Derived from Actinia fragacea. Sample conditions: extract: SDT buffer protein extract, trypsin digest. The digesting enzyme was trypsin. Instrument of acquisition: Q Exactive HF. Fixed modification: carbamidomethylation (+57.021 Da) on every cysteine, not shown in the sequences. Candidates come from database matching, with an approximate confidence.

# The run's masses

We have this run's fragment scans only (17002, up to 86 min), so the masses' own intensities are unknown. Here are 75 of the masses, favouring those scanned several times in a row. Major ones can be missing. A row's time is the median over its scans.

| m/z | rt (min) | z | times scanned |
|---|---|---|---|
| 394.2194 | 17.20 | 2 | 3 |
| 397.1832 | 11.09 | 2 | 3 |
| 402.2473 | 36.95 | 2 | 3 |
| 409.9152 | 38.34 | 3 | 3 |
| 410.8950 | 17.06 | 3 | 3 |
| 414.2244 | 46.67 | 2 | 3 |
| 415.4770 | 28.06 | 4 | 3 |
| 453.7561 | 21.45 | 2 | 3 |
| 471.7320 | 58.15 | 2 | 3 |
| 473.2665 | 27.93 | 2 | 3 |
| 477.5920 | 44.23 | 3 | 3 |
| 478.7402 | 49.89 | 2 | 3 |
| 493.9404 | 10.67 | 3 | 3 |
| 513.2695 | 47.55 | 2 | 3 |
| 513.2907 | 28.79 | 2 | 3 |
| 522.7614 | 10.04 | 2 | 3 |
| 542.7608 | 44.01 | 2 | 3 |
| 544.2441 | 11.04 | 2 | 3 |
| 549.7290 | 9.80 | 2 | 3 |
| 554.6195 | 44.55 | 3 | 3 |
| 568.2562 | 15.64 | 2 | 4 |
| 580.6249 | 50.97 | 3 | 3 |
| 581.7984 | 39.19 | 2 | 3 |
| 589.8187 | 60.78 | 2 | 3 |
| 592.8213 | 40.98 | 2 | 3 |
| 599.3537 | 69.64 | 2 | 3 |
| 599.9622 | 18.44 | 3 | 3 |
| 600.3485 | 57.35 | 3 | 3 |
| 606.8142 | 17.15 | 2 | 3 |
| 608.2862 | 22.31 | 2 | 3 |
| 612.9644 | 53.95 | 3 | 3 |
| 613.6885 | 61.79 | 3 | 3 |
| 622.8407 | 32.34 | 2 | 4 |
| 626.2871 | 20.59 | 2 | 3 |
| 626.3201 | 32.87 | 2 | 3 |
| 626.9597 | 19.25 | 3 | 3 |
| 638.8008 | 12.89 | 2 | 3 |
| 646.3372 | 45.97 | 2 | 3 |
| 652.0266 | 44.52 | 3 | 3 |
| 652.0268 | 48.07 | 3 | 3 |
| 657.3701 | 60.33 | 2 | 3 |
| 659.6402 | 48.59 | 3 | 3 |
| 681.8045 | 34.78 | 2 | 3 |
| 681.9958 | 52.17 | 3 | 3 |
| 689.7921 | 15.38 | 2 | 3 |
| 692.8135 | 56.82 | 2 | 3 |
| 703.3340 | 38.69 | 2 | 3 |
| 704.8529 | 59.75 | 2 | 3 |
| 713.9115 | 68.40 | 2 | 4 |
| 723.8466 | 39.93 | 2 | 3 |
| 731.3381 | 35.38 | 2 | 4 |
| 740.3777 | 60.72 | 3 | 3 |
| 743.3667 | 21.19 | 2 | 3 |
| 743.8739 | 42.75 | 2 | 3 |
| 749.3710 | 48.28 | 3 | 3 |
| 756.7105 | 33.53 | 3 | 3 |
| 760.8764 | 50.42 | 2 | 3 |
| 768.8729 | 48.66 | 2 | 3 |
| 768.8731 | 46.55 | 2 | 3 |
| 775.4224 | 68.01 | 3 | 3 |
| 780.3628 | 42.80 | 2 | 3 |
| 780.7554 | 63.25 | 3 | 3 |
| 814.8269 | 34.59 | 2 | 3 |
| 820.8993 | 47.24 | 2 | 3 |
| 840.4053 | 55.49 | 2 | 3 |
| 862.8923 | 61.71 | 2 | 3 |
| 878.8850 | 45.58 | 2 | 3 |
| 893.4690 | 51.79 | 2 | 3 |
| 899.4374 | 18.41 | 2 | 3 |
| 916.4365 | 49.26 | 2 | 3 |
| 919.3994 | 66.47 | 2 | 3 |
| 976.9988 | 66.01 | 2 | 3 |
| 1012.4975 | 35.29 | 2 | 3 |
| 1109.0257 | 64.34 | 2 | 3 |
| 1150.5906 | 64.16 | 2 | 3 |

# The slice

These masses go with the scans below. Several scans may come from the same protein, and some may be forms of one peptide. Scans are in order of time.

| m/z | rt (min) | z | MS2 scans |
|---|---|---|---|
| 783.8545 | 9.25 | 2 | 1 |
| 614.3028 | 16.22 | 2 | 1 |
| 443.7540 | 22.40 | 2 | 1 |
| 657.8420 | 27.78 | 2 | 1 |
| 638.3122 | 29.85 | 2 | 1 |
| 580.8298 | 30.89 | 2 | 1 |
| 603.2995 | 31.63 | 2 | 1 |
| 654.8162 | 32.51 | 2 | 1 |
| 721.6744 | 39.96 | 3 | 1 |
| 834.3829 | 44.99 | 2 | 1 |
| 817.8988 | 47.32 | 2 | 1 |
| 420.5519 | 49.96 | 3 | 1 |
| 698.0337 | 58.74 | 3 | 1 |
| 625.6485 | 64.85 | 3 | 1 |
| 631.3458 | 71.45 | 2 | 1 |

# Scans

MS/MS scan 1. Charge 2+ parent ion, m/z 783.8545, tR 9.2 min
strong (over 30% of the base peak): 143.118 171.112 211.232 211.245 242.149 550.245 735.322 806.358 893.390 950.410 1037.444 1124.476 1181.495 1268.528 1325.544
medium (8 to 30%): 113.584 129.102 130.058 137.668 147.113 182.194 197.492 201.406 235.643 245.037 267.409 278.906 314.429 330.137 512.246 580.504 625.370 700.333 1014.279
Best match: GLAGSGSSGSANASNSDK
Est. probability: 99%
Annotated peaks: 147.11: y1, 550.25: y5, 735.32: y7, 806.36: y8, 893.39: y9, 950.41: y10, 1037.44: y11, 1124.48: y12, 1181.50: y13, 1268.53: y14, 1325.54: y15, 171.11: b2, 242.15: b3, 129.10: y1-H2O, 512.25: b7-H2O, 143.12: a2, 330.14: int. GSAN

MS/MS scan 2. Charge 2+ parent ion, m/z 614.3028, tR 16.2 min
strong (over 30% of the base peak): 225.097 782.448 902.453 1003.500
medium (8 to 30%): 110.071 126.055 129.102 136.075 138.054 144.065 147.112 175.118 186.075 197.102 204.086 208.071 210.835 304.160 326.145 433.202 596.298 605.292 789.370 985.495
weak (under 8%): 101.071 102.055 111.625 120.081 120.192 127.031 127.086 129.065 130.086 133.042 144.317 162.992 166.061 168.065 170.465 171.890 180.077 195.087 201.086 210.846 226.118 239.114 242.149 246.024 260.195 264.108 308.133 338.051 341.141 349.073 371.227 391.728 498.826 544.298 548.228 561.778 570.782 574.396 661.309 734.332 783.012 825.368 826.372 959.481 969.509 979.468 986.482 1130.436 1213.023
Best match: SHTIQLDEER
Est. probability: 99%
Annotated peaks: 175.12: y1, 304.16: y2, 433.20: y3, 548.23: y4, 661.31: y5, 789.37: y6, 902.45: y7, 1003.50: y8, 570.78: y9(2+), 225.10: b2, 326.15: b3, 985.50: y8-H2O, 986.48: y8-NH3, 561.78: y9-H2O(2+), 308.13: b3-H2O, 197.10: a2, 605.29: p-H2O(2+), 239.11: int. HT, 242.15: int. IQ, 101.07: imm. Q, 102.06: imm. E, 110.07: imm. H

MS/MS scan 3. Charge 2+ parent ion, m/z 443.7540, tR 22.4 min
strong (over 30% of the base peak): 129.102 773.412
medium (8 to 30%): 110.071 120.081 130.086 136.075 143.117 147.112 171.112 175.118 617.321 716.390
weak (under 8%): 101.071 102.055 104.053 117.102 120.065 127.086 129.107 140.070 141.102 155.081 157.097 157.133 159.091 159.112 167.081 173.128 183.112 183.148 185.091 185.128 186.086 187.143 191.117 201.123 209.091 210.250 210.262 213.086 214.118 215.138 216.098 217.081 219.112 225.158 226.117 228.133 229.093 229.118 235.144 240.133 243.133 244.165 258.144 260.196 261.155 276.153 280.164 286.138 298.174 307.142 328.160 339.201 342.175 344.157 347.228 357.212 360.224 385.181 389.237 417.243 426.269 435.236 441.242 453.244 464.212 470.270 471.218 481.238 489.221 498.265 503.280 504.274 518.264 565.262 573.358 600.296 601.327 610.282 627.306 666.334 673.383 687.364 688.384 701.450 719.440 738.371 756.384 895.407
Best match: IGVNNLEK
Est. probability: 99%
Annotated peaks: 147.11: y1, 276.15: y2, 389.24: y3, 503.28: y4, 617.32: y5, 716.39: y6, 773.41: y7, 171.11: b2, 498.27: b5, 129.10: y1-H2O, 130.09: y1-NH3, 258.14: y2-H2O, 600.30: y5-NH3, 756.38: y7-NH3, 481.24: b5-NH3, 143.12: a2, 470.27: a5, 435.24: p-NH3(2+), 157.10: int. GV, 214.12: int. VN, 215.14: int. LE-CO, 228.13: int. NL, 229.09: int. NN, 243.13: int. LE, 328.16: int. VNN, 342.18: int. NNL, 385.18: int. GVNN, 441.24: int. VNNL, 471.22: int. NNLE, 102.06: imm. E

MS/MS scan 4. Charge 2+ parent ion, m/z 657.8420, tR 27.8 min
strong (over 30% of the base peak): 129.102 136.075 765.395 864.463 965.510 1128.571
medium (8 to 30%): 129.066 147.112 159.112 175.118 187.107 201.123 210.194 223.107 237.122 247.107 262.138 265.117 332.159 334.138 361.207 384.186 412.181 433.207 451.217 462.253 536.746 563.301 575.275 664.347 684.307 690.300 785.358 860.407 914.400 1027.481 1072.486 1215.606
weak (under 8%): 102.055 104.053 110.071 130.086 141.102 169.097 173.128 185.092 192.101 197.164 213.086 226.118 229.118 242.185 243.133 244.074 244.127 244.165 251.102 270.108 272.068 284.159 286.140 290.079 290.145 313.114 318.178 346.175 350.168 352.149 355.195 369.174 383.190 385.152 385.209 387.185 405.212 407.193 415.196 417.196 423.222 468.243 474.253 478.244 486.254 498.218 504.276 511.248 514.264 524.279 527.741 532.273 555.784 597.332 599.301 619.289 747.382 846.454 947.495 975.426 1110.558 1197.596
Best match: VSYTVTTTTVDK
Est. probability: 99%
Annotated peaks: 147.11: y1, 262.14: y2, 361.21: y3, 462.25: y4, 563.30: y5, 664.35: y6, 765.40: y7, 864.46: y8, 965.51: y9, 1128.57: y10, 1215.61: y11, 187.11: b2, 350.17: b3, 451.22: b4, 129.10: y1-H2O, 130.09: y1-NH3, 244.13: y2-H2O, 747.38: y7-H2O, 846.45: y8-H2O, 947.50: y9-H2O, 474.25: y9-H2O(2+), 1110.56: y10-H2O, 555.78: y10-H2O(2+), 1197.60: y11-H2O, 599.30: y11-H2O(2+), 169.10: b2-H2O, 332.16: b3-H2O, 433.21: b4-H2O, 532.27: b5-H2O, 159.11: a2, 423.22: a4, 173.13: int. TV-CO, 201.12: int. TV, 223.11: int. SY-CO, 237.12: int. YT-CO, 247.11: int. YT-H2O, 251.10: int. SY, 265.12: int. YT, 334.14: int. SYT-H2O, 352.15: int. SYT, 417.20: int. TTVD, 136.08: imm. Y

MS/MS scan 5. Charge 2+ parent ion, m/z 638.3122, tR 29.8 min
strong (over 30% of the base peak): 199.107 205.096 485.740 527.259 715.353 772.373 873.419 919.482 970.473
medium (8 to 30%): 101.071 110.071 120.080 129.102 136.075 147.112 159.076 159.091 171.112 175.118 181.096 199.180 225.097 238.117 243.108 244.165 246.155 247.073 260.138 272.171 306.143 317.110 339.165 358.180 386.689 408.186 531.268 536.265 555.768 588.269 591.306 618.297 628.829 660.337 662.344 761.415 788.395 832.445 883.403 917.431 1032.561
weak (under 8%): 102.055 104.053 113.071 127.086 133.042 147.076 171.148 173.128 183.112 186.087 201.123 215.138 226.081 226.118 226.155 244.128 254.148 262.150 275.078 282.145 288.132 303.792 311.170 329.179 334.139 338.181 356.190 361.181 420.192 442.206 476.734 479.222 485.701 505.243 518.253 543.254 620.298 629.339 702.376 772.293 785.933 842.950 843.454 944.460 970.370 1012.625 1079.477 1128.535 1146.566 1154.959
Best match: FGTPTGPSCVPR
Est. probability: 99%
Annotated peaks: 175.12: y1, 272.17: y2, 531.27: y4, 618.30: y5, 715.35: y6, 358.18: y6(2+), 772.37: y7, 386.69: y7(2+), 873.42: y8, 970.47: y9, 485.74: y9(2+), 536.27: y10(2+), 1128.54: y11, 205.10: b2, 306.14: b3, 476.73: y9-H2O(2+), 527.26: y10-H2O(2+), 555.77: y11-H2O(2+), 288.13: b3-H2O, 543.25: b6-H2O, 159.08: int. GT, 171.11: int. TP-CO, 181.10: int. TP-H2O, 199.11: int. TP, 120.08: imm. F, 133.04: imm. C(cam)

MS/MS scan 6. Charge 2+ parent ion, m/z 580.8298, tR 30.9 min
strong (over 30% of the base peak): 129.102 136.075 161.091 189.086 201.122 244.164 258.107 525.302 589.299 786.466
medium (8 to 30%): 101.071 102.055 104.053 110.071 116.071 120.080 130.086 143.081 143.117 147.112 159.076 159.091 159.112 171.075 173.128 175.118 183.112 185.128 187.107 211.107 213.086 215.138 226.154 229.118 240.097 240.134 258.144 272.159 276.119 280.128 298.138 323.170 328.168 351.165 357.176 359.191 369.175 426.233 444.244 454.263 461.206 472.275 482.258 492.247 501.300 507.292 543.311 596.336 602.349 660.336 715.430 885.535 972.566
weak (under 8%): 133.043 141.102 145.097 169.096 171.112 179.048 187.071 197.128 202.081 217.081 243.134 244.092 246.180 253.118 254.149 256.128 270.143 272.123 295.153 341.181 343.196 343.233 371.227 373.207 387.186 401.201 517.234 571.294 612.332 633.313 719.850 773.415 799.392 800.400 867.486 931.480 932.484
Best match: TSSVALTSAVPK
Est. probability: 99%
Annotated peaks: 147.11: y1, 244.16: y2, 343.23: y3, 501.30: y5, 602.35: y6, 715.43: y7, 786.47: y8, 885.54: y9, 972.57: y10, 189.09: b2, 276.12: b3, 129.10: y1-H2O, 130.09: y1-NH3, 226.15: y2-H2O, 171.08: b2-H2O, 258.11: b3-H2O, 357.18: b4-H2O, 161.09: a2, 240.13: int. SVA-H2O, 258.14: int. SVA, 359.19: int. TSAV, 371.23: int. SVAL, 373.21: int. ALTS

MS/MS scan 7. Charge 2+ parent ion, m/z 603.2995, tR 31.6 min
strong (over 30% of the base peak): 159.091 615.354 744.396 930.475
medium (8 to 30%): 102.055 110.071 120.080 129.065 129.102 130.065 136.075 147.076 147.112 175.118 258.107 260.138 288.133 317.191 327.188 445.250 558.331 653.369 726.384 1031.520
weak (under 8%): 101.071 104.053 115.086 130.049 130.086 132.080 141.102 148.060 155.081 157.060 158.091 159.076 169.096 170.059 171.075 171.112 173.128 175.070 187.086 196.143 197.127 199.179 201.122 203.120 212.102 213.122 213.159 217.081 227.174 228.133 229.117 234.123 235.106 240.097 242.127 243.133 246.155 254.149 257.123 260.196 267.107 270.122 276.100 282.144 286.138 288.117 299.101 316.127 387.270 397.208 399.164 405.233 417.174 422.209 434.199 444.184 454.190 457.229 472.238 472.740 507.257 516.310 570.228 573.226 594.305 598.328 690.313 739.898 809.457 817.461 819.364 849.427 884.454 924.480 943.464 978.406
Best match: SSTWEGIQAAR
Est. probability: 99%
Annotated peaks: 175.12: y1, 246.16: y2, 317.19: y3, 445.25: y4, 558.33: y5, 615.35: y6, 744.40: y7, 930.48: y8, 1031.52: y9, 175.07: b2, 158.09: y1-NH3, 598.33: y6-NH3, 726.38: y7-H2O, 457.23: y8-NH3(2+), 507.26: y9-H2O(2+), 157.06: b2-H2O, 258.11: b3-H2O, 444.18: b4-H2O, 573.23: b5-H2O, 147.08: a2, 171.11: int. GI, 260.14: int. TW-CO, 270.12: int. TW-H2O, 288.13: int. TW, 316.13: int. WE, 399.16: int. TWE-H2O, 417.17: int. TWE, 101.07: imm. Q, 102.06: imm. E, 159.09: imm. W

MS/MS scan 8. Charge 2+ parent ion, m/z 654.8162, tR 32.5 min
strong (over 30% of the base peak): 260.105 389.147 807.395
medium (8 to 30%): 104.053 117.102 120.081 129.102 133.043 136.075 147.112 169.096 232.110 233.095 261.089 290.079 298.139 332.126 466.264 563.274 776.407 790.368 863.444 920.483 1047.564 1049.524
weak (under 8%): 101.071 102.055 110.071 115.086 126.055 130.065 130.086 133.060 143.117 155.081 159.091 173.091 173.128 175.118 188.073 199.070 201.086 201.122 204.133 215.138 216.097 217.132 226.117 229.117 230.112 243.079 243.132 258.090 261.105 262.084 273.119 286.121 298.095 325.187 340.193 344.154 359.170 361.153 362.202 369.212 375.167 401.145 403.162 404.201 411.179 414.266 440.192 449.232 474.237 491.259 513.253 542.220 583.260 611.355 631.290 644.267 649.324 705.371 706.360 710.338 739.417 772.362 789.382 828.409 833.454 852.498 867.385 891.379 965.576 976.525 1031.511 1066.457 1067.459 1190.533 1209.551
Best match: VCEIPFNSTNK
Est. probability: 99%
Annotated peaks: 147.11: y1, 362.20: y3, 449.23: y4, 563.27: y5, 710.34: y6, 807.40: y7, 404.20: y7(2+), 920.48: y8, 1049.52: y9, 1209.55: y10, 260.11: b2, 389.15: b3, 129.10: y1-H2O, 130.09: y1-NH3, 789.38: y7-H2O, 790.37: y7-NH3, 1031.51: y9-H2O, 232.11: a2, 361.15: a3, 359.17: int. PFN, 403.16: int. CEI, 102.06: imm. E, 120.08: imm. F, 133.04: imm. C(cam)

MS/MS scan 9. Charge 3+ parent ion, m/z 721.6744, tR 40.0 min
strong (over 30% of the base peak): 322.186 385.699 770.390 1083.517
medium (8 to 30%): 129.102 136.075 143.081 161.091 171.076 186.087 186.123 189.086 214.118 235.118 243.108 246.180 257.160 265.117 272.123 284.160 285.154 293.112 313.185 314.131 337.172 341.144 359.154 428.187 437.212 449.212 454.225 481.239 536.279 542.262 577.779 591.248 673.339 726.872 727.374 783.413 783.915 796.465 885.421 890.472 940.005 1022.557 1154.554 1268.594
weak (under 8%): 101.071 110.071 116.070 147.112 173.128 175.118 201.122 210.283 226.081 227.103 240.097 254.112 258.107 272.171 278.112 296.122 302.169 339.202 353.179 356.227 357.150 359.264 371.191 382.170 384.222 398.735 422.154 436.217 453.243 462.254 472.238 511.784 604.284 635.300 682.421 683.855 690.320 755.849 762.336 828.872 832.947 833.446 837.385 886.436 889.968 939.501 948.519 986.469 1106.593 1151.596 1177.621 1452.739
Best match: TSTSLYNQNAPTDPHVDFR
Est. probability: 99%
Annotated peaks: 175.12: y1, 322.19: y2, 437.21: y3, 536.28: y4, 673.34: y5, 337.17: y5(2+), 770.39: y6, 385.70: y6(2+), 885.42: y7, 986.47: y8, 1083.52: y9, 542.26: y9(2+), 1154.55: y10, 577.78: y10(2+), 1268.59: y11, 755.85: y13(2+), 837.39: y14(2+), 189.09: b2, 690.32: y12-NH3(2+), 828.87: y14-NH3(2+), 171.08: b2-H2O, 272.12: b3-H2O, 359.15: b4-H2O, 472.24: b5-H2O, 635.30: b6-H2O, 161.09: a2, 173.13: int. SL-CO, 186.09: int. NA, 201.12: int. SL, 235.12: int. PH, 243.11: int. NQ, 278.11: int. YN, 284.16: int. TSL-H2O, 296.12: int. PTD-H2O, 302.17: int. TSL, 314.13: int. PTD, 357.15: int. NQN, 428.19: int. NQNA, 449.21: int. DPHV, 101.07: imm. Q, 110.07: imm. H, 136.08: imm. Y

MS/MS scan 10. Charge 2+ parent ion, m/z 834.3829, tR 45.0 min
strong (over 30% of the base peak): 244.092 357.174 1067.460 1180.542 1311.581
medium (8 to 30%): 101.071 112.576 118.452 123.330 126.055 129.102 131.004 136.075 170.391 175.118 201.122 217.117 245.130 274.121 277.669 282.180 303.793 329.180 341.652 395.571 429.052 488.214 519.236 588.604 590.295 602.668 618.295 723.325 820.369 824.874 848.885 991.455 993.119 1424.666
Best match: NELMISQEGFDQEK
Est. probability: 90%
Annotated peaks: 519.24: y4, 723.33: y6, 1067.46: y9, 1180.54: y10, 1311.58: y11, 1424.67: y12, 244.09: b2, 357.17: b3, 488.21: b4, 129.10: y1-H2O, 329.18: a3, 201.12: int. IS, 245.13: int. LM, 101.07: imm. Q

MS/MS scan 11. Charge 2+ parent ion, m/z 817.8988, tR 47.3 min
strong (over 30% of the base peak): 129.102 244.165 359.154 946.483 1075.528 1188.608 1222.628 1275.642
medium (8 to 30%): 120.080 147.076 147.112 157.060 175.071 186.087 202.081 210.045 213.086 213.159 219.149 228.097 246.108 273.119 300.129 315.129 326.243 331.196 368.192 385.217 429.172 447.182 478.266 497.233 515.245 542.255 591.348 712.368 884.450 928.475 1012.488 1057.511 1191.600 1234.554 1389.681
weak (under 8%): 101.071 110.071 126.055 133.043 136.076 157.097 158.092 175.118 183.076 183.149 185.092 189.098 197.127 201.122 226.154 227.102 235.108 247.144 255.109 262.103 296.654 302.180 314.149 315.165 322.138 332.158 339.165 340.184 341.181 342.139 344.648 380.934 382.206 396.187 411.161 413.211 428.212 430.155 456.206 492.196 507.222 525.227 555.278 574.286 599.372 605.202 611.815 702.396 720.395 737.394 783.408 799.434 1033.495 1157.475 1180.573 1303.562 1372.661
Best match: SSANSLEEPEIFSPK
Est. probability: 99%
Annotated peaks: 147.11: y1, 244.17: y2, 331.20: y3, 478.27: y4, 591.35: y5, 720.40: y6, 946.48: y8, 1075.53: y9, 1188.61: y10, 1275.64: y11, 1389.68: y12, 175.07: b2, 246.11: b3, 447.18: b5, 129.10: y1-H2O, 226.15: y2-H2O, 799.43: y7-H2O, 928.48: y8-H2O, 1057.51: y9-H2O, 1372.66: y12-NH3, 157.06: b2-H2O, 228.10: b3-H2O, 342.14: b4-H2O, 429.17: b5-H2O, 430.16: b5-NH3, 542.26: b6-H2O, 147.08: a2, 157.10: int. SP-CO, 158.09: int. AN-CO, 185.09: int. SP, 186.09: int. AN, 201.12: int. SL, 202.08: int. NS, 227.10: int. EP, 235.11: int. FS, 255.11: int. SAN-H2O, 273.12: int. SAN, 314.15: int. FSP-H2O, 315.17: int. NSL, 332.16: int. FSP, 340.18: int. PEI, 574.29: int. PEIFS, 120.08: imm. F
Further peaks fit a co-eluting peptide: GGGQLPLGGTELTSGYK, charge 2, m/z 817.92; its peaks: 300.13: b4, 413.21: b5, 555.28: y5, 737.39: b9, 1012.49: y10, 1222.63: y12

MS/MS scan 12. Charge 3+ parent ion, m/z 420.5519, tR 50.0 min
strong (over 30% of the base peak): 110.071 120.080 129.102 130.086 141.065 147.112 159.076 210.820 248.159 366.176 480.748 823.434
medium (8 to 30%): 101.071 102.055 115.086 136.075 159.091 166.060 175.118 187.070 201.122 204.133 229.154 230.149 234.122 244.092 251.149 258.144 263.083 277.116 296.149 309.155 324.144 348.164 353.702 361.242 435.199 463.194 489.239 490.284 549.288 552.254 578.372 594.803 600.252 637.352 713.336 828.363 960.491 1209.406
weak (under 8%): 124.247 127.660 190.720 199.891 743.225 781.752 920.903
Best match: ADIHWFEITK
Est. probability: 99%
Annotated peaks: 147.11: y1, 248.16: y2, 361.24: y3, 490.28: y4, 637.35: y5, 823.43: y6, 960.49: y7, 480.75: y7(2+), 594.80: y9(2+), 187.07: b2, 129.10: y1-H2O, 130.09: y1-NH3, 230.15: y2-H2O, 159.08: a2, 251.15: int. IH, 277.12: int. FE, 296.15: int. HW-CO, 324.14: int. HW, 366.18: int. DIH, 463.19: int. WFE, 552.25: int. DIHW, 600.25: int. HWFE, 102.06: imm. E, 110.07: imm. H, 120.08: imm. F, 159.09: imm. W

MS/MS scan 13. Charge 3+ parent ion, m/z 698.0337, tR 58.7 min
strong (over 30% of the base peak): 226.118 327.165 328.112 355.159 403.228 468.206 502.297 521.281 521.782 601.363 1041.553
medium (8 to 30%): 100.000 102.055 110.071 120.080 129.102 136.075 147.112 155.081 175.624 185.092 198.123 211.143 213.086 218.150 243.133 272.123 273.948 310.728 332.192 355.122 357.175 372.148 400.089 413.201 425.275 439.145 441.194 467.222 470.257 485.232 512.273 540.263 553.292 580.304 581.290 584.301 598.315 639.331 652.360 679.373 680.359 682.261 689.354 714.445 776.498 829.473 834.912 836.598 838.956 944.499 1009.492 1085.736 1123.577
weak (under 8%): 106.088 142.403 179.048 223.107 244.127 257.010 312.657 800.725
Best match: QNELLVPGAEPDDIVVANAK
Est. probability: 99%
Annotated peaks: 147.11: y1, 218.15: y2, 332.19: y3, 403.23: y4, 502.30: y5, 601.36: y6, 714.45: y7, 829.47: y8, 944.50: y9, 1041.55: y10, 521.28: y10(2+), 372.15: b3, 485.23: b4, 598.32: b5, 129.10: y1-H2O, 512.27: y10-H2O(2+), 689.35: y14-H2O(2+), 355.12: b3-NH3, 467.22: b4-H2O, 468.21: b4-NH3, 580.30: b5-H2O, 581.29: b5-NH3, 679.37: b6-H2O, 680.36: b6-NH3, 155.08: int. PG, 185.09: int. PD-CO, 213.09: int. PD, 226.12: int. PGA, 243.13: int. EL, 328.11: int. PDD, 355.16: int. PGAE, 357.18: int. NEL, 441.19: int. PDDI, 470.26: int. NELL, 540.26: int. PDDIV, 639.33: int. PDDIVV, 102.06: imm. E, 521.78: y10(2+) iso1

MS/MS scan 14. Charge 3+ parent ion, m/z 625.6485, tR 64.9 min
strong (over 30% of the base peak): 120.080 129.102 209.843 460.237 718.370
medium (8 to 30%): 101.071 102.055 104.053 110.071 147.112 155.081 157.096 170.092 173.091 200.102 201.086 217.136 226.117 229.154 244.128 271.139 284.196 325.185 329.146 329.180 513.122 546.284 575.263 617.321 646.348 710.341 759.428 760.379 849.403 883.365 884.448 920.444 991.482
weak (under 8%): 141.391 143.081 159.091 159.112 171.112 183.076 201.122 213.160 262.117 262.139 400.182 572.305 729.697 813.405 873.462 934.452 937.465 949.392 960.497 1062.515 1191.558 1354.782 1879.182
Best match: GVSVAQAAEAAAMTAAQEAK
Est. probability: 99%
Annotated peaks: 147.11: y1, 546.28: y5, 617.32: y6, 718.37: y7, 849.40: y8, 920.44: y9, 991.48: y10, 1062.52: y11, 1191.56: y12, 157.10: b2, 244.13: b3, 813.41: b9, 884.45: b10, 201.12: y2-NH3, 329.18: y3-H2O, 226.12: b3-H2O, 325.19: b4-H2O, 937.47: b11-H2O, 129.10: a2, 271.14: int. AQA, 329.15: int. AQE, 400.18: int. QAAE, 101.07: imm. Q, 102.06: imm. E, 104.05: imm. M

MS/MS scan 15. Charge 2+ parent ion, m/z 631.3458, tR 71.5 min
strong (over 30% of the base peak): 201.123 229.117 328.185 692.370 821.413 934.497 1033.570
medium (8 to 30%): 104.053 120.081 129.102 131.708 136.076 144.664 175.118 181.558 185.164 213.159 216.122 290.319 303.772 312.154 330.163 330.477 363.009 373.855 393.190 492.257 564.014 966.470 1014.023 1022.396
Best match: DIVLESLVSMR
Est. probability: 99%
Annotated peaks: 175.12: y1, 393.19: y3, 492.26: y4, 692.37: y6, 821.41: y7, 934.50: y8, 1033.57: y9, 229.12: b2, 328.19: b3, 201.12: a2, 185.16: int. IV-CO, 213.16: int. IV, 312.15: int. LES-H2O, 330.16: int. LES, 104.05: imm. M

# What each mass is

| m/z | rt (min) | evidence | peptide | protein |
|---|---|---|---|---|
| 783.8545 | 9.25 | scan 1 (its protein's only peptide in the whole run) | GLAGSGSSGSANASNSDK | Transcriptional repressor protein YY1-like isoform X1 (A0A6P8IF63) (rests on one peptide) |
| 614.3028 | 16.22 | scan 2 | SHTIQLDEER | Uncharacterized protein LOC116295440 (A0A6P8HRU5) |
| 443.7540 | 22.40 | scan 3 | IGVNNLEK | Delta-aminolevulinic acid dehydratase (A0A6P8HWX5) |
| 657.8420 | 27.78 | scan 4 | VSYTVTTTTVDK | FK506-binding protein 5-like (A0A6P8HFQ2) |
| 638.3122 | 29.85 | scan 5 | FGTPTGPSCVPR | Amine oxidase (A0A6P8IS17) |
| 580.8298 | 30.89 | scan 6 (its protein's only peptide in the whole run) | TSSVALTSAVPK | Xaa-Pro aminopeptidase 1-like (A0A6P8HRT1) (rests on one peptide) |
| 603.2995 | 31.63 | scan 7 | SSTWEGIQAAR | Transaldolase (A0A6P8IA19) |
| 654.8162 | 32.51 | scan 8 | VCEIPFNSTNK | Sodium/potassium-transporting ATPase subunit alpha (A0A6P8IAD9) |
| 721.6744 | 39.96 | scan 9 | TSTSLYNQNAPTDPHVDFR | Amine oxidase (A0A6P8IS17) |
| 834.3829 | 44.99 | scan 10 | NELMISQEGFDQEK | Shootin-1-like isoform X1 (A0A6P8J4T2) |
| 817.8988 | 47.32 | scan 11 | SSANSLEEPEIFSPK | Uncharacterized protein LOC116295440 (A0A6P8HRU5) |
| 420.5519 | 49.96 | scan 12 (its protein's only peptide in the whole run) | ADIHWFEITK | Protein piccolo-like (A0A6P8HZQ0) (rests on one peptide) |
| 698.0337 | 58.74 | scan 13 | QNELLVPGAEPDDIVVANAK | Protein phosphatase 1 regulatory subunit 12B-like (A0A6P8IQ22) |
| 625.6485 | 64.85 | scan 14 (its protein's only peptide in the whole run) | GVSVAQAAEAAAMTAAQEAK | Low-density lipoprotein receptor 1-like isoform X1 (A0A6P8IP65) (rests on one peptide) |
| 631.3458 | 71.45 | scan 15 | DIVLESLVSMR | Delta-aminolevulinic acid dehydratase (A0A6P8HWX5) |

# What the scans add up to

- Scans 2 and 11: 2 peptides of Uncharacterized protein LOC116295440 (LOC116295440, A0A6P8HRU5, Actinia tenebrosa). These scans cover residues 669-683 and 949-958 of its 1272 residues.
- Scans 3 and 15: 2 peptides of Delta-aminolevulinic acid dehydratase (LOC116296922, A0A6P8HWX5, Actinia tenebrosa). These scans cover residues 59-66 and 301-311 of its 332 residues.
- Scans 5 and 9: 2 peptides of Amine oxidase (LOC116304360, A0A6P8IS17, Actinia tenebrosa). These scans cover residues 318-336 and 415-426 of its 437 residues.